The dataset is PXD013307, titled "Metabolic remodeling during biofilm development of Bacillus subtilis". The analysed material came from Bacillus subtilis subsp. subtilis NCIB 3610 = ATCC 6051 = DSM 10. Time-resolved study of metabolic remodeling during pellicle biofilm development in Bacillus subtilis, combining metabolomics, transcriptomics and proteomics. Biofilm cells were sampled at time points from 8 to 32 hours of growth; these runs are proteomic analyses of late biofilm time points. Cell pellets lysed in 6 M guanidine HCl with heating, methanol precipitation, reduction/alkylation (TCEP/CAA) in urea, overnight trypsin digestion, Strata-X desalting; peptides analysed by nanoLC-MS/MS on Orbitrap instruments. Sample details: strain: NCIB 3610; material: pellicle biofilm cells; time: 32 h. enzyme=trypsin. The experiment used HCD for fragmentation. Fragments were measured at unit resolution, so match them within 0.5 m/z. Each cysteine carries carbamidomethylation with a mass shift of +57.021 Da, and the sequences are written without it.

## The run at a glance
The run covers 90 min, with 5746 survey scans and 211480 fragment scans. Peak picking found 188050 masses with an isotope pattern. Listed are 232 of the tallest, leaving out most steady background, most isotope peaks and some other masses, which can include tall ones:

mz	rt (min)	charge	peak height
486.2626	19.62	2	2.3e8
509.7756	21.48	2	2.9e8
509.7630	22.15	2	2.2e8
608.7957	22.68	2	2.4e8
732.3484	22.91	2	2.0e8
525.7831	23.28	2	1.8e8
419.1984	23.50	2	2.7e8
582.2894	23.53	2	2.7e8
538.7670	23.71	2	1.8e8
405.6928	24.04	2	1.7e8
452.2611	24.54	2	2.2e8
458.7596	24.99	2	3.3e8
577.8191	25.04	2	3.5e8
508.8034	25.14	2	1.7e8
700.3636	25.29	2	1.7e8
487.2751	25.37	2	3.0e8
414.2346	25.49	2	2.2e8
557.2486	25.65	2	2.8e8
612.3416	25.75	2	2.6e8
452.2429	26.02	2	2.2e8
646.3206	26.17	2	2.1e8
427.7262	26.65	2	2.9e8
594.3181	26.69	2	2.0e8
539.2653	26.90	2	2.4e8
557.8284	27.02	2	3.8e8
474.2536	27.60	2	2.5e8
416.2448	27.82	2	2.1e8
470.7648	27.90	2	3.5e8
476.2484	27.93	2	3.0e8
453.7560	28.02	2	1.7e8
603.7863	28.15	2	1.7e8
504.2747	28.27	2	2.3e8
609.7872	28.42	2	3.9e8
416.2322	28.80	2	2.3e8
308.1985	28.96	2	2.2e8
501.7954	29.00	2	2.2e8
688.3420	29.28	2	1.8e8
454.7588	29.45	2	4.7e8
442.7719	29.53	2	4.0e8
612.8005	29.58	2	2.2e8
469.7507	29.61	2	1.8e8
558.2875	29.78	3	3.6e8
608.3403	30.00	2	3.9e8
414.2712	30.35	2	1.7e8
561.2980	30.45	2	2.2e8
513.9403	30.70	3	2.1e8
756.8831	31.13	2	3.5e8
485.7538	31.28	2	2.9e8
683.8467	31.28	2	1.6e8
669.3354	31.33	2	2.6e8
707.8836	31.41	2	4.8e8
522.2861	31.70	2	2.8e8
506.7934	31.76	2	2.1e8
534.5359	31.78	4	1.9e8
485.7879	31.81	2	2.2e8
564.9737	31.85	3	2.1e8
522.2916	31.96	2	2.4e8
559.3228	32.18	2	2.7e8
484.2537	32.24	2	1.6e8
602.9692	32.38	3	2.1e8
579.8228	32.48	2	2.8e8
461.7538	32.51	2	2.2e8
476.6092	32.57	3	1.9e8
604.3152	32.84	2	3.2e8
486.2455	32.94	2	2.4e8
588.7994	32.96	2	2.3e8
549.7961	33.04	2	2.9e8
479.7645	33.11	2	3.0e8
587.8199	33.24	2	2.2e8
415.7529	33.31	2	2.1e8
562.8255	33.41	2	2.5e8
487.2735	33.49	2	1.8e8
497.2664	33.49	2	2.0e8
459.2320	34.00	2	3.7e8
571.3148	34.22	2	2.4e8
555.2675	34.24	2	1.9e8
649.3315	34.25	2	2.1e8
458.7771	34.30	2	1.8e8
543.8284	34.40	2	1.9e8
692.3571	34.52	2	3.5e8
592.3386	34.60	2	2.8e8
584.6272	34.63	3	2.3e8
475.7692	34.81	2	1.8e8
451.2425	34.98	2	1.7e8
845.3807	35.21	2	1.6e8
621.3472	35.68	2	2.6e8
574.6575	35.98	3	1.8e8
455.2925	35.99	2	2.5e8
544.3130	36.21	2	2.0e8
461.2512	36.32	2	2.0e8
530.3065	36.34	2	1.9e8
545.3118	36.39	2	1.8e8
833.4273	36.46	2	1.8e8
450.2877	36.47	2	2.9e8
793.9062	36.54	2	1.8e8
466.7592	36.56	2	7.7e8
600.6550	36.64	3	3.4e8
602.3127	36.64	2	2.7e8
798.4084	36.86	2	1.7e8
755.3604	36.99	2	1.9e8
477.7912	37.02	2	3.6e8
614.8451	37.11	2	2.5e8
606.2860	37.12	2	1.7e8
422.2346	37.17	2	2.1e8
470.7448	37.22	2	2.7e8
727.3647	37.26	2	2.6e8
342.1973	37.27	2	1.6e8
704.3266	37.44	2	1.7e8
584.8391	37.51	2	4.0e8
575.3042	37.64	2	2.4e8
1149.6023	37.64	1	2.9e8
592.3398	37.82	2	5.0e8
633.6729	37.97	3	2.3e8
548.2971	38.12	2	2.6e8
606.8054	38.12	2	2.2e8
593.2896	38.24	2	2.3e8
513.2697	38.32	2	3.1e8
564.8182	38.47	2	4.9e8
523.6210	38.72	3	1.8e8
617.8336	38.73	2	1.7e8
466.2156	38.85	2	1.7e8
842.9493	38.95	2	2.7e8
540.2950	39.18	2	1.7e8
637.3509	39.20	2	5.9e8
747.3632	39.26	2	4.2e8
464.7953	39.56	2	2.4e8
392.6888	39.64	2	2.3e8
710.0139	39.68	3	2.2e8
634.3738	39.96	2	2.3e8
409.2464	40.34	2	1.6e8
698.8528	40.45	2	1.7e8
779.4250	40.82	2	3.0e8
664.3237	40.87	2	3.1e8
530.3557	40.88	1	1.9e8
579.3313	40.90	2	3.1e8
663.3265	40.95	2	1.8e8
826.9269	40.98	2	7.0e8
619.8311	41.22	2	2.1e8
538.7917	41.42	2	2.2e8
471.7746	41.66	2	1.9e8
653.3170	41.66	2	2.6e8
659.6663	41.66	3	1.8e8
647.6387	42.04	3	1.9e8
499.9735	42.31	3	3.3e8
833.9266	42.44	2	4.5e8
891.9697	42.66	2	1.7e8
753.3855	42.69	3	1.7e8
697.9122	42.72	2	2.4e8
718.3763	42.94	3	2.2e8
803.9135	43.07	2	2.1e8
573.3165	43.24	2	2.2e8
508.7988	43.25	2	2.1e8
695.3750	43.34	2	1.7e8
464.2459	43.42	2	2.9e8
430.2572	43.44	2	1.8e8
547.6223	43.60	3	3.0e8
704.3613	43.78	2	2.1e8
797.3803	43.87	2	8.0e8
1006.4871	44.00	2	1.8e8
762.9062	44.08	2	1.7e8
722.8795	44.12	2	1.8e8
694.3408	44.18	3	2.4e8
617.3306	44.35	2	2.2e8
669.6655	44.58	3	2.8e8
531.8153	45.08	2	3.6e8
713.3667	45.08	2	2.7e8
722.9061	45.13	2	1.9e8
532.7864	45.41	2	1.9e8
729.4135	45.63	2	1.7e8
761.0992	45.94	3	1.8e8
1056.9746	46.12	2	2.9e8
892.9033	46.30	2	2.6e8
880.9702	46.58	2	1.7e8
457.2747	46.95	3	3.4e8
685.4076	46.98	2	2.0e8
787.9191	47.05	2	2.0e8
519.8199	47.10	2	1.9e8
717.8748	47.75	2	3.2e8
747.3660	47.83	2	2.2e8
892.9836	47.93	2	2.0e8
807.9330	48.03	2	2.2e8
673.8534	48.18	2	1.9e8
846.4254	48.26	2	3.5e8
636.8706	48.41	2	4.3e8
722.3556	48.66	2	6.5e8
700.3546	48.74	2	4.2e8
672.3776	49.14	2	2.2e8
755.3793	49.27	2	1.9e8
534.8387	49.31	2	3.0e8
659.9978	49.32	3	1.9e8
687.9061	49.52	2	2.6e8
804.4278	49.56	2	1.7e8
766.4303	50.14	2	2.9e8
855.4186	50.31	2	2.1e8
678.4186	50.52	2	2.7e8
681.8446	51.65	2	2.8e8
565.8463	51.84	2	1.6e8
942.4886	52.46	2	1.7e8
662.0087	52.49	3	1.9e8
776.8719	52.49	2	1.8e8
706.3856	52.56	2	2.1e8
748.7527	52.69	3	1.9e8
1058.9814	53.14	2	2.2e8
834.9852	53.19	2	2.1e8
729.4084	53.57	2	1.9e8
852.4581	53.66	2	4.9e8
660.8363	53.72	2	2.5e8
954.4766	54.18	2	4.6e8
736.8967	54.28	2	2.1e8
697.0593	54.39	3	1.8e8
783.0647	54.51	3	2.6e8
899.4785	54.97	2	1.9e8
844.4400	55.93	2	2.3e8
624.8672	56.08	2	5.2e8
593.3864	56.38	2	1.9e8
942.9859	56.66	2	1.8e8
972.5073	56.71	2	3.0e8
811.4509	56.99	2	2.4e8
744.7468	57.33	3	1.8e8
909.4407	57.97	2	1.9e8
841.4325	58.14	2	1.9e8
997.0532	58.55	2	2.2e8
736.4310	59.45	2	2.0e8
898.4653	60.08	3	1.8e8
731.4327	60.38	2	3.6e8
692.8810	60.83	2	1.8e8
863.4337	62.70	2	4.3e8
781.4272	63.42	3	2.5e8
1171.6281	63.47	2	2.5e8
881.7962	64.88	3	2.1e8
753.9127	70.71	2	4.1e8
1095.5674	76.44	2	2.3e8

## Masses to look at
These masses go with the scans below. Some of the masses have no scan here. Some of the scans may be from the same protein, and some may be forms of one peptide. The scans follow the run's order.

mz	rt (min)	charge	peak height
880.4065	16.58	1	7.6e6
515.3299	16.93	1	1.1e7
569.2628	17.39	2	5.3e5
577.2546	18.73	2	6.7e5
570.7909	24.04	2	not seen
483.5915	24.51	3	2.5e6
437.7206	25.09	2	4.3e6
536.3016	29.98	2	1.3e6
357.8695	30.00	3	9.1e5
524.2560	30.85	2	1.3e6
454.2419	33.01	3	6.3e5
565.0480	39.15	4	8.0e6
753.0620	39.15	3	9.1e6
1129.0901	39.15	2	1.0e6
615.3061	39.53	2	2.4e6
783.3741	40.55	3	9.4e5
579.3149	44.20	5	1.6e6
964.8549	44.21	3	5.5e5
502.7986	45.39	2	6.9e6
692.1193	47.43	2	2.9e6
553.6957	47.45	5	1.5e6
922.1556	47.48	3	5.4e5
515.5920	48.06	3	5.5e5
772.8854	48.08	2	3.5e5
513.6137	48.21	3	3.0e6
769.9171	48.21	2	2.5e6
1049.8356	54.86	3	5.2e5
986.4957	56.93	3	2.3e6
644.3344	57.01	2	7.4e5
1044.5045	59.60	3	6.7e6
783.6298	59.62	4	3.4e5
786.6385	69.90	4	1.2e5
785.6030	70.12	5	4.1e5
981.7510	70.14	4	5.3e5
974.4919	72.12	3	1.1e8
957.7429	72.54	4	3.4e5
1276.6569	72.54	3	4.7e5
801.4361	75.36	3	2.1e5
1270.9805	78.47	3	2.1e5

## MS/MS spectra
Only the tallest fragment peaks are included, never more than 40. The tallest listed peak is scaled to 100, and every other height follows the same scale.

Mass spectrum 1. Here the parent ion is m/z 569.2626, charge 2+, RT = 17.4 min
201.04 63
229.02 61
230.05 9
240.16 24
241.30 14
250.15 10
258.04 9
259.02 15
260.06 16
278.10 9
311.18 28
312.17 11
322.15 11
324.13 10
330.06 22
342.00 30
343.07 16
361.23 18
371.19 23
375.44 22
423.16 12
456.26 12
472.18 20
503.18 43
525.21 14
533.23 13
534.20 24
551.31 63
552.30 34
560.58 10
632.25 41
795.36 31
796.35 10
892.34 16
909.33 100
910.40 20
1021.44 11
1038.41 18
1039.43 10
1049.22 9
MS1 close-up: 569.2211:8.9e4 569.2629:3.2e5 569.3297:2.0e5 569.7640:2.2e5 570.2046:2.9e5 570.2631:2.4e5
Suggested sequence: VENYEQAER
Confidence in the match: 0.99
From: Glutamate-1-semialdehyde 2,1-aminomutase 2 (gsaB, P71084)
Fragment ions:
mz,ion
201.04,a2
229.02,b2
343.07,b3
503.18,y4
632.25,y5
795.36,y6
796.35,y6 M+1
892.34,y7-NH3
909.33,y7
910.40,y7 M+1
1038.41,y8
1039.43,y8 M+1

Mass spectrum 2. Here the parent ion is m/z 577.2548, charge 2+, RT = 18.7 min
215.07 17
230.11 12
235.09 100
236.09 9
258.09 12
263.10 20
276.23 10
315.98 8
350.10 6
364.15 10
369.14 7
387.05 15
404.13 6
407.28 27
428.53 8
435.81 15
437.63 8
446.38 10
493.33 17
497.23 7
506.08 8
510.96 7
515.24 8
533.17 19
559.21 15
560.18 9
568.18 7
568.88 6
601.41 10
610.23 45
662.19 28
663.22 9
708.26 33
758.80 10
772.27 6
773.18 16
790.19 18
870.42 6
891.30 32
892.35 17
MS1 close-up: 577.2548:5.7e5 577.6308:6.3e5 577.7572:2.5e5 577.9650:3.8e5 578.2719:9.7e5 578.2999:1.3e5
Suggested sequence: DFTQEEQEK
Confidence in the match: 0.99
From: Uncharacterized protein (zpbO, S5DW22)
Fragment ions:
mz,ion
235.09,a2
258.09,y2-H2O or y4-H2O^2
263.10,b2
276.23,y2
364.15,b3
404.13,y3
446.38,y7^2
515.24,y4-H2O
533.17,y4
568.18,precursor-H2O^2
662.19,y5
663.22,y5 M+1
772.27,y6-H2O
773.18,y6-NH3
790.19,y6
891.30,y7
892.35,y7 M+1

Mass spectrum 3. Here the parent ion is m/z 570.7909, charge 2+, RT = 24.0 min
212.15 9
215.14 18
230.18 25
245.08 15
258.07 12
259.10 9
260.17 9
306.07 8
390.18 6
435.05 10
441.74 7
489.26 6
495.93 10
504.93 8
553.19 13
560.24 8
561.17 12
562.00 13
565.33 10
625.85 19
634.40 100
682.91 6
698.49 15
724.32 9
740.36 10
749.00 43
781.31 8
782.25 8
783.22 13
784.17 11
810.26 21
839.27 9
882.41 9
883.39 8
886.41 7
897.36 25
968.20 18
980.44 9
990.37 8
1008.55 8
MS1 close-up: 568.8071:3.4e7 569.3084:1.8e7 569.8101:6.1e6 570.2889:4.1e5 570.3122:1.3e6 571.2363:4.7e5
Suggested sequence: unidentified

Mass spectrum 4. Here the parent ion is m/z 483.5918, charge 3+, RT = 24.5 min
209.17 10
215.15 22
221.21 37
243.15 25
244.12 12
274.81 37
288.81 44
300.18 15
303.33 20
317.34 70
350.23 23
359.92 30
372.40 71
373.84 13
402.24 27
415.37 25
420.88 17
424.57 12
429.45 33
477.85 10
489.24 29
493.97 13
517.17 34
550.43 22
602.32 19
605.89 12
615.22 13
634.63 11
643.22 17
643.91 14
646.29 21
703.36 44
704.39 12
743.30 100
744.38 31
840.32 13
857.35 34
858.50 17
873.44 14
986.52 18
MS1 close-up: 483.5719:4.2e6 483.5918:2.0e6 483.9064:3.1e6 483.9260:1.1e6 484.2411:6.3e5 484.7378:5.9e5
Suggested sequence: HAETHGITITVNR
Confidence in the match: 0.99
From: Glutamate-1-semialdehyde 2,1-aminomutase 2 (gsaB, P71084)
Fragment ions:
mz,ion
209.17,b2
288.81,b5^2
317.34,b6^2
373.84,b7^2
415.37,b8-H2O^2
424.57,b8^2
477.85,precursor-H2O^3
489.24,y4
602.32,y5
615.22,b6-H2O
703.36,y6
704.39,y6 M+1
873.44,y8

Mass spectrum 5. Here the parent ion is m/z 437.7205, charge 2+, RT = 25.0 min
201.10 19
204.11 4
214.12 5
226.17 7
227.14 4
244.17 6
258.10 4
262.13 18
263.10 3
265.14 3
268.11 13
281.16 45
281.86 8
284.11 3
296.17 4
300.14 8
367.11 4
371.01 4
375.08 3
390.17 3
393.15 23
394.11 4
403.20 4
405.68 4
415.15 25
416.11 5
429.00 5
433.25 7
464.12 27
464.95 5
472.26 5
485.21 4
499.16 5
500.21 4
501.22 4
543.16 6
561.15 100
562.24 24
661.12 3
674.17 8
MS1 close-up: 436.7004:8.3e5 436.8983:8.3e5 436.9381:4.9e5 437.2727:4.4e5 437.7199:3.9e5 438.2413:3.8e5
Suggested sequence: EAIPAMDK
Confidence in the match: 0.99
From: Glutamate-1-semialdehyde 2,1-aminomutase 2 (gsaB, P71084)
Fragment ions:
mz,ion
201.10,b2
244.17,y2-H2O
262.13,y2
281.16,y5^2
296.17,b3-H2O
375.08,y3-H2O
393.15,y3
394.11,y3 M+1
464.12,y4
464.95,y4 M+1
543.16,y5-H2O
561.15,y5
562.24,y5 M+1
674.17,y6

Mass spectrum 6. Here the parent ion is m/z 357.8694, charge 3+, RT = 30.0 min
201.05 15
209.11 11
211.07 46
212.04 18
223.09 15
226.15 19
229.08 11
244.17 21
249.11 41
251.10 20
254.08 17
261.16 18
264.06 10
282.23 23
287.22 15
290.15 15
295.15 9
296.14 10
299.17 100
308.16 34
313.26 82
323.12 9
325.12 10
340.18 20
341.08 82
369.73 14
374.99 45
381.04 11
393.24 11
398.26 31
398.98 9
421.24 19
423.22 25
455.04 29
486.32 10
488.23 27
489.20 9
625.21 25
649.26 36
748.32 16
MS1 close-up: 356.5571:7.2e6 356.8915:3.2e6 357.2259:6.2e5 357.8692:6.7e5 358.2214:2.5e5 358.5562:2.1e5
Suggested sequence: YLGLHINNK
Confidence in the match: 0.99
From: Uncharacterized protein (zpbO, S5DW22)
Fragment ions:
mz,ion
249.11,a2
261.16,y2
313.26,y5^2
340.18,b6-H2O^2
369.73,y6^2
374.99,y3
398.26,y7^2
455.04,y8^2
488.23,y4
489.20,y4 M+1
625.21,y5

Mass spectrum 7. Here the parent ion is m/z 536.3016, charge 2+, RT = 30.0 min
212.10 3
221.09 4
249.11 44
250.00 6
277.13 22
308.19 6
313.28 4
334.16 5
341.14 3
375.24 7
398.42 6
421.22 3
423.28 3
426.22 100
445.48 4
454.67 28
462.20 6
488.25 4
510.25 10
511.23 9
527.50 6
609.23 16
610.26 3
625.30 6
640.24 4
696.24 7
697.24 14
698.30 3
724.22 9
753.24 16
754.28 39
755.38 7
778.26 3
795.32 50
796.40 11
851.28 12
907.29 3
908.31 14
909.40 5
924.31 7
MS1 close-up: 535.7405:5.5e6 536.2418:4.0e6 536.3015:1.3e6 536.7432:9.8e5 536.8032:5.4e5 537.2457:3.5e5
Same neutral mass as scan 6, in a different charge state and at about the same time. Shared peaks include that scan's y3, y4, y5 and y5^2.
Suggested sequence: YLGLHINNK
Confidence in the match: 0.99
From: Uncharacterized protein (zpbO, S5DW22)
Fragment ions:
mz,ion
249.11,a2
277.13,b2
313.28,y5^2
334.16,b3
375.24,y3
488.25,y4
625.30,y5
697.24,b6
698.30,b6 M+1
778.26,y7-NH3
795.32,y7
796.40,y7 M+1
907.29,b8-H2O
908.31,y8 or b8-NH3

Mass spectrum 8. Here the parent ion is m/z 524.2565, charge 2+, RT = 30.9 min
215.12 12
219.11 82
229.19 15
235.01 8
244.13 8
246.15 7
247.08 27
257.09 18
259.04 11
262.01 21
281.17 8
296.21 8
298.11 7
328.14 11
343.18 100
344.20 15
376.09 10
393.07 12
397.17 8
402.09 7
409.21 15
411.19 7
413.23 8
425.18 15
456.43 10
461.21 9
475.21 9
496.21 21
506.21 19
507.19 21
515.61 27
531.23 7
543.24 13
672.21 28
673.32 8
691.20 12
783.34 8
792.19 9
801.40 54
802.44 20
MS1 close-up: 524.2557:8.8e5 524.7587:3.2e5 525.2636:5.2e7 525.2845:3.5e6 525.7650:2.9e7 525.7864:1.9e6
Suggested sequence: DMEESIPVK
Confidence in the match: 0.99
From: Uncharacterized protein (zpbO, S5DW22)
Fragment ions:
mz,ion
219.11,a2
246.15,y2
247.08,b2
343.18,y3
376.09,b3
456.43,y4
543.24,y5
672.21,y6
673.32,y6 M+1
783.34,y7-H2O
801.40,y7

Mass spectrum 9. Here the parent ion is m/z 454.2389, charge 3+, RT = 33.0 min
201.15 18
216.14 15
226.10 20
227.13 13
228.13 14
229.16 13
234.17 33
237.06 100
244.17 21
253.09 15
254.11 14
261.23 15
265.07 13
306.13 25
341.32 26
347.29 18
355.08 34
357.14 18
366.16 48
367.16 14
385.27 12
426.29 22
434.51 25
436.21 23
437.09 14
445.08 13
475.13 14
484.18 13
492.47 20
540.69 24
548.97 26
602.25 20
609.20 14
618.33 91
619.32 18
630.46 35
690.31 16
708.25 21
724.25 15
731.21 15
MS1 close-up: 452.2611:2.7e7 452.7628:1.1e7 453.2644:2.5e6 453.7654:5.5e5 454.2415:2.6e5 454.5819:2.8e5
Suggested sequence: TYIDHIPSSLSK
Confidence in the match: 0.90
From: Uncharacterized protein (zpbO, S5DW22)
Fragment ions:
mz,ion
216.14,y2-H2O
234.17,y2
237.06,a2
265.07,b2
347.29,y3
366.16,y7^2
492.47,y9^2
548.97,y10^2
618.33,y6
619.32,y6 M+1
630.46,y11^2 or b5

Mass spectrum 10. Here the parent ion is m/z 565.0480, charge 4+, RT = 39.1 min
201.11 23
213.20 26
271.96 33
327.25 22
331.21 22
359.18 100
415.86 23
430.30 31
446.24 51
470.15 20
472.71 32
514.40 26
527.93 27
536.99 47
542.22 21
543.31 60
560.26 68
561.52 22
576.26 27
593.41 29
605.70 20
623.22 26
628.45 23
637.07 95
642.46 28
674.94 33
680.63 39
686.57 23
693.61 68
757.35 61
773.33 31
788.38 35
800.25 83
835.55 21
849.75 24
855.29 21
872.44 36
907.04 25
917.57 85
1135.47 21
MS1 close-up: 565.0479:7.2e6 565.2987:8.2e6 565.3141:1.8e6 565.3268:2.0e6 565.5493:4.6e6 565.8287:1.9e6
Suggested sequence: SIELHNEALQHIVGGVNSPSR
Confidence in the match: 0.99
From: Glutamate-1-semialdehyde 2,1-aminomutase 2 (gsaB, P71084)
Fragment ions:
mz,ion
201.11,b2
359.18,y3
446.24,y4
542.22,y5-H2O
560.26,y5
605.70,y17^3
637.07,b11^2
686.57,y19^3
693.61,b12^2
773.33,y8
800.25,b15^2
849.75,b16^2
872.44,y9
1135.47,b10

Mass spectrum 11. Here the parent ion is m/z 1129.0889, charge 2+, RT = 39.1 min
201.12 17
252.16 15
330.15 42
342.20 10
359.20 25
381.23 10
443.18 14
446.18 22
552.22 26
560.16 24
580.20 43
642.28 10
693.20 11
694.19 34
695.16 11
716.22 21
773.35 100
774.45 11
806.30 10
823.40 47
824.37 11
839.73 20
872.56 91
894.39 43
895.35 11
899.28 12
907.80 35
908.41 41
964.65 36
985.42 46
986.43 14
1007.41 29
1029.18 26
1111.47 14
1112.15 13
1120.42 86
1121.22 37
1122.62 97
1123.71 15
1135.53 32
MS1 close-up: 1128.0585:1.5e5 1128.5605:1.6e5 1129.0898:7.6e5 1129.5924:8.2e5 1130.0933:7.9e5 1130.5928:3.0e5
Same neutral mass as scan 10, in a different charge state and at about the same time. Shared peaks include that scan's b2, b10, y3, y4, y5, y8 and y9.
Suggested sequence: SIELHNEALQHIVGGVNSPSR
Confidence in the match: 0.99
From: Glutamate-1-semialdehyde 2,1-aminomutase 2 (gsaB, P71084)
Fragment ions:
mz,ion
201.12,b2
330.15,b3
342.20,y3-NH3
359.20,y3
443.18,b4
446.18,y4
552.22,a5
560.16,y5
580.20,b5
642.28,y6-NH3
694.19,b6
695.16,b6 M+1
716.22,y7
773.35,y8
774.45,y8 M+1
806.30,b7-NH3
823.40,b7
824.37,b7 M+1
839.73,y16^2
872.56,y9
894.39,b8
895.35,b8 M+1
908.41,y17^2
964.65,y18^2
985.42,y10
986.43,y10 M+1
1007.41,b9
1029.18,y19^2
1120.42,precursor-H2O^2
1122.62,y11
1123.71,y11 M+1
1135.53,b10

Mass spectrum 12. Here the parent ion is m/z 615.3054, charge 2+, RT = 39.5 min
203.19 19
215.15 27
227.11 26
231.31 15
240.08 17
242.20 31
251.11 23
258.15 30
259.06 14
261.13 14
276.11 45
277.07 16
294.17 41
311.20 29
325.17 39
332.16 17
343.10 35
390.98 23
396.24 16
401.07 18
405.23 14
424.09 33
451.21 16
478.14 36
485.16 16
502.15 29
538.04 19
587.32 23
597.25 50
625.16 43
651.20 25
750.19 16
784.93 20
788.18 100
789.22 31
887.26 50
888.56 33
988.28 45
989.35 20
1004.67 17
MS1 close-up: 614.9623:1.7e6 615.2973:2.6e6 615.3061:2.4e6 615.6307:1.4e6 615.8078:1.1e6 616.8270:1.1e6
Suggested sequence: GALTVYFSDEK
Confidence in the match: 0.99
From: Glutamate-1-semialdehyde 2,1-aminomutase 2 (gsaB, P71084)
Fragment ions:
mz,ion
242.20,b3
276.11,y2
325.17,b4-H2O
343.10,b4
390.98,y3
424.09,b5-H2O
478.14,y4
625.16,y5
788.18,y6
789.22,y6 M+1
887.26,y7
988.28,y8
989.35,y8 M+1

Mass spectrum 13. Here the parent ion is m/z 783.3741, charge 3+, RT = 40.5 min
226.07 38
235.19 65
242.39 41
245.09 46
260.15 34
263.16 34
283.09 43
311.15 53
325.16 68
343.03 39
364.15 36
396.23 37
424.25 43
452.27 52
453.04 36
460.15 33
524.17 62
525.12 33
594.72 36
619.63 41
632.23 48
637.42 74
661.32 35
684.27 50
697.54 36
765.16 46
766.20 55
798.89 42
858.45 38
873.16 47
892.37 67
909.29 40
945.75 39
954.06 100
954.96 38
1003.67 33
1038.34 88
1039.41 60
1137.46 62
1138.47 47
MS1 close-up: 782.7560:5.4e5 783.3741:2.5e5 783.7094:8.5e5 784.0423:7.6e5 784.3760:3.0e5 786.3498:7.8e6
Compared with scan 1, this peptide measures about 1210.59 Da heavier. Recurring here: scan 1's y5, y7 and y8.
Suggested sequence: GALTVYFSDEKVENYEQAER
Confidence in the match: 0.90
From: Glutamate-1-semialdehyde 2,1-aminomutase 2 (gsaB, P71084)
Fragment ions:
mz,ion
343.03,b4
632.23,y5
798.89,y13^2
909.29,y7
954.06,y15^2
1003.67,y16^2
1038.34,y8
1039.41,y8 M+1
1137.46,y9
1138.47,y9 M+1

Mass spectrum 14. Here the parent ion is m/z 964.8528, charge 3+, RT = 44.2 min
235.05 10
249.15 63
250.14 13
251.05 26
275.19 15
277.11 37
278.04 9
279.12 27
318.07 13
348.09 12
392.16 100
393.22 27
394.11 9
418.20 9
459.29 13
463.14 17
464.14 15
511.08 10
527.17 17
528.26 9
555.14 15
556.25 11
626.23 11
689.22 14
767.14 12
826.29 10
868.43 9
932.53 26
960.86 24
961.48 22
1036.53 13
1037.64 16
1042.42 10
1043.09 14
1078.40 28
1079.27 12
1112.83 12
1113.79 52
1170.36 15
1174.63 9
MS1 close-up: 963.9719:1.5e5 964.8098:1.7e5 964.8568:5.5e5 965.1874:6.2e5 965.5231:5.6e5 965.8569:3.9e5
Suggested sequence: YIDYLAAYGPIITGHAHPHITEAIKK
Confidence in the match: 0.90
From: Glutamate-1-semialdehyde 2,1-aminomutase 2 (gsaB, P71084)
Fragment ions:
mz,ion
249.15,a2
275.19,y2
277.11,b2
392.16,b3
393.22,b3 M+1
459.29,y4
527.17,a4
555.14,b4
932.53,y17^2
960.86,y18^2
1036.53,y9
1042.42,y19^2

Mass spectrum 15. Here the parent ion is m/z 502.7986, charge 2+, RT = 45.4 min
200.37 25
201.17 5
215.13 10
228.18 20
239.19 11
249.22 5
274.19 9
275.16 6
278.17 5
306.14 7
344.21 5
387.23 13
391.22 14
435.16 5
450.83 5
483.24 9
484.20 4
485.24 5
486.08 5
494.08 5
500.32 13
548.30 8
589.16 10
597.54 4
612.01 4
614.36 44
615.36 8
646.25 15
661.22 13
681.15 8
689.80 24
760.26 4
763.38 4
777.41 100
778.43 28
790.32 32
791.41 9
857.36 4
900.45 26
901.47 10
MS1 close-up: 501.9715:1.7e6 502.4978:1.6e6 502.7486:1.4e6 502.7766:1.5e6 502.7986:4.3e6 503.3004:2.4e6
Suggested sequence: NLYNLIVR
Confidence in the match: 0.99
From: Uncharacterized protein (zpbO, S5DW22)
Fragment ions:
mz,ion
228.18,b2
274.19,y2
387.23,y3
391.22,b3
483.24,y4-NH3
484.20,y4-NH3 M+1
500.32,y4
614.36,y5
615.36,y5 M+1
777.41,y6
778.43,y6 M+1

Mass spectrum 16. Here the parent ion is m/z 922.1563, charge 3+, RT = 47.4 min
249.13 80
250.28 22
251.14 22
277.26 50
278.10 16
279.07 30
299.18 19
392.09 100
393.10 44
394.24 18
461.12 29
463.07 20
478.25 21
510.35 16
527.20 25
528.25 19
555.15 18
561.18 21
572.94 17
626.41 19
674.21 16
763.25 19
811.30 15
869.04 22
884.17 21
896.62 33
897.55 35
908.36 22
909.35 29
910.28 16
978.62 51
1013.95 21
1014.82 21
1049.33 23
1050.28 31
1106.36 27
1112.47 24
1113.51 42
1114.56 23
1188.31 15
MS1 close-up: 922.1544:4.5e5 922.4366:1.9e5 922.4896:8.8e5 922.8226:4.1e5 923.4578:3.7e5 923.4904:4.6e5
Against scan 14, this peptide measures about 128.09 Da lighter. Shared peaks include scan 14's b2, b3 and b4. Shifted by that mass, divided by the ion's charge: that scan's y9 to 908.36 (y8 here), y18^2 to 896.62 (y17^2 here).
Suggested sequence: YIDYLAAYGPIITGHAHPHITEAIK
Confidence in the match: 0.90
From: Glutamate-1-semialdehyde 2,1-aminomutase 2 (gsaB, P71084)
Fragment ions:
mz,ion
249.13,a2
277.26,b2
392.09,b3
527.20,a4
555.15,b4
561.18,y5
674.21,y6
763.25,y14^2 or b21-H2O^3
811.30,y7
896.62,y17^2
908.36,y8
1013.95,y19^2
1049.33,y20^2

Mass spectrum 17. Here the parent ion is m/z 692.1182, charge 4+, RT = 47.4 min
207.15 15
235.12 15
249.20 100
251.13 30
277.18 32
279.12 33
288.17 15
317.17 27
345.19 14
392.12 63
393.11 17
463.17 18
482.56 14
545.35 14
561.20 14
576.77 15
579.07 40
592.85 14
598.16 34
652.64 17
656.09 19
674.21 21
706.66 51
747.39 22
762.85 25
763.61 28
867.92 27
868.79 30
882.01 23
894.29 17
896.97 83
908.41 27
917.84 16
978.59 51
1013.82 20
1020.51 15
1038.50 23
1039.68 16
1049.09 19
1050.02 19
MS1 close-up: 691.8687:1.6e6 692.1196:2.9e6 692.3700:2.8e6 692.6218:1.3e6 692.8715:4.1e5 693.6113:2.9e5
Suggested sequence: YIDYLAAYGPIITGHAHPHITEAIK isolated at M+1
Confidence in the match: 0.99
From: Glutamate-1-semialdehyde 2,1-aminomutase 2 (gsaB, P71084)
Fragment ions:
mz,ion
249.20,a2
277.18,b2
392.12,b3
393.11,b3 M+1
561.20,y5
579.07,y16^3
598.16,y17^3
656.09,y12^2
674.21,y6
706.66,y13^2
747.39,b14-H2O^2
762.85,y14^2
867.92,y16^2 or y24^3
896.97,y17^2
908.41,y8
1013.82,y19^2
1049.09,y20^2

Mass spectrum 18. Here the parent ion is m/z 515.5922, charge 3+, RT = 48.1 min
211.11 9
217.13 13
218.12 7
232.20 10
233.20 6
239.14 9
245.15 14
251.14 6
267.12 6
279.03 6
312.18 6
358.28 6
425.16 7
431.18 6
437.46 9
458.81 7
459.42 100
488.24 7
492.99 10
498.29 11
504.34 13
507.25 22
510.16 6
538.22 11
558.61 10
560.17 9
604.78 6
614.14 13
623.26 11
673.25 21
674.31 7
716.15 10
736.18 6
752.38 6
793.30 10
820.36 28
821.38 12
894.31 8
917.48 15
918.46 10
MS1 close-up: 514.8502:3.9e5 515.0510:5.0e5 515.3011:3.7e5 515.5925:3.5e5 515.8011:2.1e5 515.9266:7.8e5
Suggested sequence: NGEELEHFLDTIK
Confidence in the match: 0.99
From: Uncharacterized protein (zpbO, S5DW22)
Fragment ions:
mz,ion
437.46,y7^2
458.81,y11^3
459.42,y4-NH3
492.99,y8-H2O^2
558.61,y9^2
623.26,y10^2
716.15,y12^2

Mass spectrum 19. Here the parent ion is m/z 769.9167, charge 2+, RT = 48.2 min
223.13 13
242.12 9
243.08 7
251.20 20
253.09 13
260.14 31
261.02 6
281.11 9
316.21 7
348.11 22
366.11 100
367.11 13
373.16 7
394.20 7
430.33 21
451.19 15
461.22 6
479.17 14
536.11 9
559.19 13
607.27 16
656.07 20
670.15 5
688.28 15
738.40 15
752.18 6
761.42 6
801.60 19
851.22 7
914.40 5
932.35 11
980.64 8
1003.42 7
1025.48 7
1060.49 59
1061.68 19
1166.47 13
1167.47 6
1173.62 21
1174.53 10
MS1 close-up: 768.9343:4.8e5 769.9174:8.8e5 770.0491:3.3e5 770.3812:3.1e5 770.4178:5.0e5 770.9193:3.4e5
Suggested sequence: LDHLGAMLEEGILK
Confidence in the match: 0.99
From: Glutamate-1-semialdehyde 2,1-aminomutase 2 (gsaB, P71084)
Fragment ions:
mz,ion
242.12,y2-H2O
260.14,y2
348.11,b3-H2O
366.11,b3
367.11,b3 M+1
373.16,y3
430.33,y4
451.19,a4
461.22,b4-H2O
479.17,b4
536.11,b5
559.19,y5
607.27,b6
656.07,y12^2
688.28,y6
738.40,b7
914.40,y8-H2O
932.35,y8
1003.42,y9
1060.49,y10
1061.68,y10 M+1
1166.47,b11
1167.47,b11 M+1
1173.62,y11
1174.53,y11 M+1

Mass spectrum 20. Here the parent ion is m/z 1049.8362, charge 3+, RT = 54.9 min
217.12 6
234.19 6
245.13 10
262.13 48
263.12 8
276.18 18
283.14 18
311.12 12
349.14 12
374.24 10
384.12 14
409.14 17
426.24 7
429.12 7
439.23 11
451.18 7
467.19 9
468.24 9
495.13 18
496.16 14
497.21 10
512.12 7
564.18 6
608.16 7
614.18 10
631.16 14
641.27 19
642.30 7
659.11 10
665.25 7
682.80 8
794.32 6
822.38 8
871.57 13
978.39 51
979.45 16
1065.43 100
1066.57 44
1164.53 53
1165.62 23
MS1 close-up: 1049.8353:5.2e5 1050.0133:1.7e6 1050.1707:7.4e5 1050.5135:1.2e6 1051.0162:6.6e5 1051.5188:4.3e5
Suggested sequence: FNFQPM[Oxidation]NTDEFINAVHDLNENPGINIK
Confidence in the match: 0.60
From: Uncharacterized protein (zpbO, S5DW22), if the peptide is right
Fragment ions:
mz,ion
234.19,a2
245.13,b2-NH3
262.13,b2
374.24,y3
409.14,b3
512.12,y14^3
614.18,y11^2
641.27,y6
642.30,y6 M+1
978.39,b8-H2O
979.45,b8-H2O M+1

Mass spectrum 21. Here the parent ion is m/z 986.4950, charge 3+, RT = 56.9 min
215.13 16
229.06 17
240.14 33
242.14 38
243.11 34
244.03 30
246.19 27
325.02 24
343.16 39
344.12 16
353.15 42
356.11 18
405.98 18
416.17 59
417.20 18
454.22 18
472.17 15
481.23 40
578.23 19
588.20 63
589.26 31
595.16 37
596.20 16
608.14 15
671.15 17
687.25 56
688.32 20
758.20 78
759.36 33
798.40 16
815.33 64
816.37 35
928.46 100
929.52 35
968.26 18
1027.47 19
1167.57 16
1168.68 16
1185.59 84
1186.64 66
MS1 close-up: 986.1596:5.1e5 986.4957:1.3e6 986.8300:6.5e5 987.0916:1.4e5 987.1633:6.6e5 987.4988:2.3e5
Suggested sequence: not identified

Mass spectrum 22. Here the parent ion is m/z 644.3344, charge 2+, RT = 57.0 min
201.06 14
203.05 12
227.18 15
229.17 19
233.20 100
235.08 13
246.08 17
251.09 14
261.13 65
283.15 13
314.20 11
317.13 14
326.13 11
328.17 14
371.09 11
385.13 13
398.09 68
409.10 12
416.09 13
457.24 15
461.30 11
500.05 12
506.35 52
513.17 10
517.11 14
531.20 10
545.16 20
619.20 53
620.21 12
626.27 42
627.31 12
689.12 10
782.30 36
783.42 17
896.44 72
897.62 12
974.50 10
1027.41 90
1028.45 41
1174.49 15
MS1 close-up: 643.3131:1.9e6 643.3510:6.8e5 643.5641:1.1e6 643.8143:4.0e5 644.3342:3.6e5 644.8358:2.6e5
Suggested sequence: LFMNYLSMIR
Confidence in the match: 0.99
From: Uncharacterized protein (zpbO, S5DW22)
Fragment ions:
mz,ion
233.20,a2
261.13,b2
506.35,y4 or b4
619.20,y5
620.21,y5 M+1
782.30,y6 or b6
896.44,y7
897.62,y7 M+1
1027.41,y8
1028.45,y8 M+1
1174.49,y9

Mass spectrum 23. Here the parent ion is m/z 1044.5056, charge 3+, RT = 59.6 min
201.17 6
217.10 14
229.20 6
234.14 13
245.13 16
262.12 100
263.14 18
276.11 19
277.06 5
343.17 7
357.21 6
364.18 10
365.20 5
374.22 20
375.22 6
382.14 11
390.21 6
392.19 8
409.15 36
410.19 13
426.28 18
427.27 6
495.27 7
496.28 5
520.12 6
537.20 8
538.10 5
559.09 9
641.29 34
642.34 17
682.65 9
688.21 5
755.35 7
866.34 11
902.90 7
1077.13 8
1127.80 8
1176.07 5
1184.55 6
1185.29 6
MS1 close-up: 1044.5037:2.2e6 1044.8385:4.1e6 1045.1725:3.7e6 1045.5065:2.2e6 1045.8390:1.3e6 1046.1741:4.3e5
Suggested sequence: FNFQPMNTDEFINAVHDLNENPGINIK
Confidence in the match: 0.90
From: Uncharacterized protein (zpbO, S5DW22)
Fragment ions:
mz,ion
234.14,a2
245.13,b2-NH3
262.12,b2
357.21,y3-NH3
374.22,y3
375.22,y3 M+1
392.19,b3-NH3
409.15,b3
410.19,b3 M+1
520.12,b4-NH3
537.20,b4
641.29,y6
642.34,y6 M+1
682.65,y12^2
755.35,y7
1184.55,y21^2

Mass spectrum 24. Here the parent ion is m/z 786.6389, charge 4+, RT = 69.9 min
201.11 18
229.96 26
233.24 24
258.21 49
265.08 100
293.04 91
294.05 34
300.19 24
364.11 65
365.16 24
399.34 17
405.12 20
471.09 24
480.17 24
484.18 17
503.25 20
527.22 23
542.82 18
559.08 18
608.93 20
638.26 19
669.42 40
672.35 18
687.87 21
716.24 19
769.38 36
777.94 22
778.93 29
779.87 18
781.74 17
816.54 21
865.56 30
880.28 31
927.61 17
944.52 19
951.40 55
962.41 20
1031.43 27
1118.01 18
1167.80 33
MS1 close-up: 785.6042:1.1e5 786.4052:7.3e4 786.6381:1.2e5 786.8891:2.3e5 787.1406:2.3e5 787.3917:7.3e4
Suggested sequence: YEAWFITTAHTEQDIKDTLTAVEDAFK
Confidence in the match: 0.99
From: Glutamate-1-semialdehyde 2,1-aminomutase 2 (gsaB, P71084)
Fragment ions:
mz,ion
265.08,a2
293.04,b2
294.05,y2
364.11,b3
365.16,y3
480.17,y4
484.18,y13^3
669.42,y12^2
687.87,y18^3
778.93,y21^3
816.54,y22^3
865.56,y23^3
880.28,y8
951.40,y25^3
962.41,y17^2
1031.43,y18^2
1167.80,y21^2

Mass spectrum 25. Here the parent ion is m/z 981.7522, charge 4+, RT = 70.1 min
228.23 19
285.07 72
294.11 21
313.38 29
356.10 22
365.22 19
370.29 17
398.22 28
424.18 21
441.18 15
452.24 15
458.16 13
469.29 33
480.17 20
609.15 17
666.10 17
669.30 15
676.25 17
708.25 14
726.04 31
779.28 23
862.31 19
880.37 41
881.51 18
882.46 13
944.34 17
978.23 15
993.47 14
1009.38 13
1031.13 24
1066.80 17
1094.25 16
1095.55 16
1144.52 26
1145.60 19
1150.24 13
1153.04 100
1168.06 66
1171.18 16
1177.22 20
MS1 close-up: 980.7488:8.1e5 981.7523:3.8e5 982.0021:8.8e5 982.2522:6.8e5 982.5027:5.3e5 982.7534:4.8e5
Relative to scan 24, the neutral mass is about 780.45 Da heavier. Recurring here: scan 24's y2, y3, y4, y8, y12^2, y18^2 and y21^2. Moved by the same mass: scan 24's b3 to 1144.52 (b11 here).
Suggested sequence: GINLAPSKYEAWFITTAHTEQDIKDTLTAVEDAFK
Confidence in the match: 0.99
From: Glutamate-1-semialdehyde 2,1-aminomutase 2 (gsaB, P71084)
Fragment ions:
mz,ion
285.07,b3
294.11,y2
365.22,y3
398.22,b4
441.18,a5 or y8^2
452.24,b5-NH3
469.29,b5
480.17,y4
609.15,y5
666.10,b12^2
669.30,y12^2
708.25,y6
726.04,y13^2
779.28,y7
880.37,y8
881.51,y8 M+1
944.34,b9 or b25^3
993.47,y9
1031.13,y18^2
1144.52,b11
1145.60,b11 M+1
1153.04,y30^3
1168.06,y21^2
1171.18,b21-H2O^2

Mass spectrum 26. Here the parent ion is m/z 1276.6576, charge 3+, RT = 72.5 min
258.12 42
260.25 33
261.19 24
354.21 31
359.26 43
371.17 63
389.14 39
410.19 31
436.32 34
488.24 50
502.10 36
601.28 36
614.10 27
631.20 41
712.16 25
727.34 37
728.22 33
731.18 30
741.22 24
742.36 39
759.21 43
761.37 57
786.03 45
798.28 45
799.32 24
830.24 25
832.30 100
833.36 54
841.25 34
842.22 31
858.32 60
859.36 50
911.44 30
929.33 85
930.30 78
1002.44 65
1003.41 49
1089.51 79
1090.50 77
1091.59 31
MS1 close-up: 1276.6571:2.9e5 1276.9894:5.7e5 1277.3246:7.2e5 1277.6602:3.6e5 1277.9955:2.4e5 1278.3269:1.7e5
Suggested sequence: QEIMEQVAPLGPAYQAGTMAGNPASILSGIACLEVLK
Confidence in the match: 0.90
From: Glutamate-1-semialdehyde 2,1-aminomutase 2 (gsaB, P71084)
Fragment ions:
mz,ion
258.12,b2
260.25,y2
359.26,y3
371.17,b3
488.24,y4
502.10,b4
601.28,y5
614.10,b5-NH3
631.20,b5
731.18,a6
741.22,b6-H2O
759.21,b6
761.37,y6
786.03,y15^2
830.24,a7
832.30,y7
833.36,y7 M+1
858.32,b7
911.44,b8-H2O
929.33,b8
1002.44,y9
1003.41,y9 M+1
1089.51,y10

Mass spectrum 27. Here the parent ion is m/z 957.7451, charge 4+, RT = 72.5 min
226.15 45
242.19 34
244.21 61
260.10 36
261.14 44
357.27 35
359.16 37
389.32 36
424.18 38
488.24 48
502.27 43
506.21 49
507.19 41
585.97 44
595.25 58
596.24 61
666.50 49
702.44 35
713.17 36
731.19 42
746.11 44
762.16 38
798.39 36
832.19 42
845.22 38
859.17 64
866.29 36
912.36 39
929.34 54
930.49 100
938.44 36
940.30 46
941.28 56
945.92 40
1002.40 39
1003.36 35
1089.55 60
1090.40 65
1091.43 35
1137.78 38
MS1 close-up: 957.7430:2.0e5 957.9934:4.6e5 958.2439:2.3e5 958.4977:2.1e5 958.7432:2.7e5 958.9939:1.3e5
The same neutral mass as scan 26, at another charge and at about the same time. Shared peaks include scan 26's b4, b8, y2, y3, y4, y7, y9 and y10.
Suggested sequence: QEIMEQVAPLGPAYQAGTMAGNPASILSGIACLEVLK
Confidence in the match: 0.90
From: Glutamate-1-semialdehyde 2,1-aminomutase 2 (gsaB, P71084)
Fragment ions:
mz,ion
242.19,y2-H2O
260.10,y2
359.16,y3
488.24,y4
502.27,b4
832.19,y7
929.34,b8
1002.40,y9
1089.55,y10

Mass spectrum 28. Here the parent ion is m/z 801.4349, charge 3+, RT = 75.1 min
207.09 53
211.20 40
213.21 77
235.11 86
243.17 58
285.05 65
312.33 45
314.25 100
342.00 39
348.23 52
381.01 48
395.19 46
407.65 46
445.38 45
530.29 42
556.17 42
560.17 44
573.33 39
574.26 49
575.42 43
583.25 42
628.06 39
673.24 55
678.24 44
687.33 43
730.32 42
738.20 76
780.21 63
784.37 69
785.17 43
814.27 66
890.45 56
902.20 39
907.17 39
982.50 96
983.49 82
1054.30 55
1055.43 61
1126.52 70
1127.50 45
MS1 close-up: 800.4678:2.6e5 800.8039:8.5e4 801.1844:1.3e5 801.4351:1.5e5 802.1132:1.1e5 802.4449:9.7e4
Suggested sequence: no peptide assigned

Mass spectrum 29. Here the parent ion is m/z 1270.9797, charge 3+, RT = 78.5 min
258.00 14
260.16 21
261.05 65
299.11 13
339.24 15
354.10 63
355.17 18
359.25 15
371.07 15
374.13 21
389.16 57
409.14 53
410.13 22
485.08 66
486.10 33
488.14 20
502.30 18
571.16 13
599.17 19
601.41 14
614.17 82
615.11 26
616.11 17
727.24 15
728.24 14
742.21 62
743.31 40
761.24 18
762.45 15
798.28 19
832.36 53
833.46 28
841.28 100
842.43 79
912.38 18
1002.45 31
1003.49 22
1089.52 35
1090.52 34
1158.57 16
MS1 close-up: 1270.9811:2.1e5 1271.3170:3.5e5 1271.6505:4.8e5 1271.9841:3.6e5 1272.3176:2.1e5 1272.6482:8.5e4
Relative to scan 26, this peptide measures about 17.03 Da lighter. Recurring here: that scan's y2, y3, y4, y5, y6, y7, y9 and y10. Moved by the same mass: that scan's b3 to 354.10, b4 to 485.08, b5 to 614.17, b6 to 742.21, b7 to 841.28.
Suggested sequence: [Gln->pyro-Glu]-QEIMEQVAPLGPAYQAGTMAGNPASILSGIACLEVLK
Confidence in the match: 0.90
From: Glutamate-1-semialdehyde 2,1-aminomutase 2 (gsaB, P71084)
Fragment ions:
mz,ion
260.16,y2
354.10,b3
355.17,b3 M+1
359.25,y3
485.08,b4
488.14,y4
601.41,y5
614.17,b5
615.11,b5 M+1
742.21,b6
761.24,y6
832.36,y7
833.46,y7 M+1
841.28,b7
912.38,b8
1002.45,y9
1003.49,y9 M+1
1089.52,y10

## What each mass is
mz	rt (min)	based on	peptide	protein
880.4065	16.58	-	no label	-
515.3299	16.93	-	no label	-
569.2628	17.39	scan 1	VENYEQAER	gsaB
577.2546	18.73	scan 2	DFTQEEQEK	zpbO
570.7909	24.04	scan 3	no label	-
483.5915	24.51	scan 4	HAETHGITITVNR	gsaB
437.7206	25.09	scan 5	EAIPAMDK	gsaB
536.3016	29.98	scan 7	YLGLHINNK	zpbO
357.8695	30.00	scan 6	YLGLHINNK	zpbO
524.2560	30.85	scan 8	DMEESIPVK	zpbO
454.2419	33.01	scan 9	TYIDHIPSSLSK	zpbO
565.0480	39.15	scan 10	SIELHNEALQHIVGGVNSPSR	gsaB
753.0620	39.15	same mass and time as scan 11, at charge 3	SIELHNEALQHIVGGVNSPSR	gsaB
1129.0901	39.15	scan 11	SIELHNEALQHIVGGVNSPSR	gsaB
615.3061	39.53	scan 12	GALTVYFSDEK	gsaB
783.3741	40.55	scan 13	GALTVYFSDEKVENYEQAER	gsaB
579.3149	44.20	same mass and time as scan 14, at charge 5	YIDYLAAYGPIITGHAHPHITEAIKK	gsaB
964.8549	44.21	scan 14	YIDYLAAYGPIITGHAHPHITEAIKK	gsaB
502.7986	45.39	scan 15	NLYNLIVR	zpbO
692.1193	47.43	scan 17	YIDYLAAYGPIITGHAHPHITEAIK isolated at M+1	gsaB
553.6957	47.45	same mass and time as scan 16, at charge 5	YIDYLAAYGPIITGHAHPHITEAIK	gsaB
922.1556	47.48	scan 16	YIDYLAAYGPIITGHAHPHITEAIK	gsaB
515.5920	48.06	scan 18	NGEELEHFLDTIK	zpbO
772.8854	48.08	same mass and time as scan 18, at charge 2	NGEELEHFLDTIK	zpbO
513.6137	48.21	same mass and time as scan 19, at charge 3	LDHLGAMLEEGILK	gsaB
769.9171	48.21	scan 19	LDHLGAMLEEGILK	gsaB
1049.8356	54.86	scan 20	FNFQPM[Oxidation]NTDEFINAVHDLNENPGINIK (uncertain)	zpbO, if the peptide is right
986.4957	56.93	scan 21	no label	-
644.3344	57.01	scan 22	LFMNYLSMIR	zpbO
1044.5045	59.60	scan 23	FNFQPMNTDEFINAVHDLNENPGINIK	zpbO
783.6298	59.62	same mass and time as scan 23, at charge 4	FNFQPMNTDEFINAVHDLNENPGINIK	zpbO
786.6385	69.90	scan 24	YEAWFITTAHTEQDIKDTLTAVEDAFK	gsaB
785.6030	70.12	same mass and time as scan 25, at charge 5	GINLAPSKYEAWFITTAHTEQDIKDTLTAVEDAFK	gsaB
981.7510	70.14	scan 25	GINLAPSKYEAWFITTAHTEQDIKDTLTAVEDAFK	gsaB
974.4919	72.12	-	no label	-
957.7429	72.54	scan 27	QEIMEQVAPLGPAYQAGTMAGNPASILSGIACLEVLK	gsaB
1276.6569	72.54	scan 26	QEIMEQVAPLGPAYQAGTMAGNPASILSGIACLEVLK	gsaB
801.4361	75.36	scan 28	no label	-
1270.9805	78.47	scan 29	[Gln->pyro-Glu]-QEIMEQVAPLGPAYQAGTMAGNPASILSGIACLEVLK	gsaB

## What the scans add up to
- Scans 1, 4, 5, 10, 11, 12, 13, 14, 16, 17, 19, 24, 25, 26, 27 and 29: 12 peptides of Glutamate-1-semialdehyde 2,1-aminomutase 2 (gsaB, P71084). These scans cover residues 5-25, 54-79, 103-110, 282-318, 326-352, 355-374 and 391-425 of its 429 residues.
- Scans 2, 6, 7, 8, 9, 15, 18, 22 and 23: 8 peptides of Uncharacterized protein (zpbO, S5DW22). These scans cover residues 23-31, 38-67, 87-108, 183-191 and 250-276 of its 279 residues. Scan 20 may belong here too.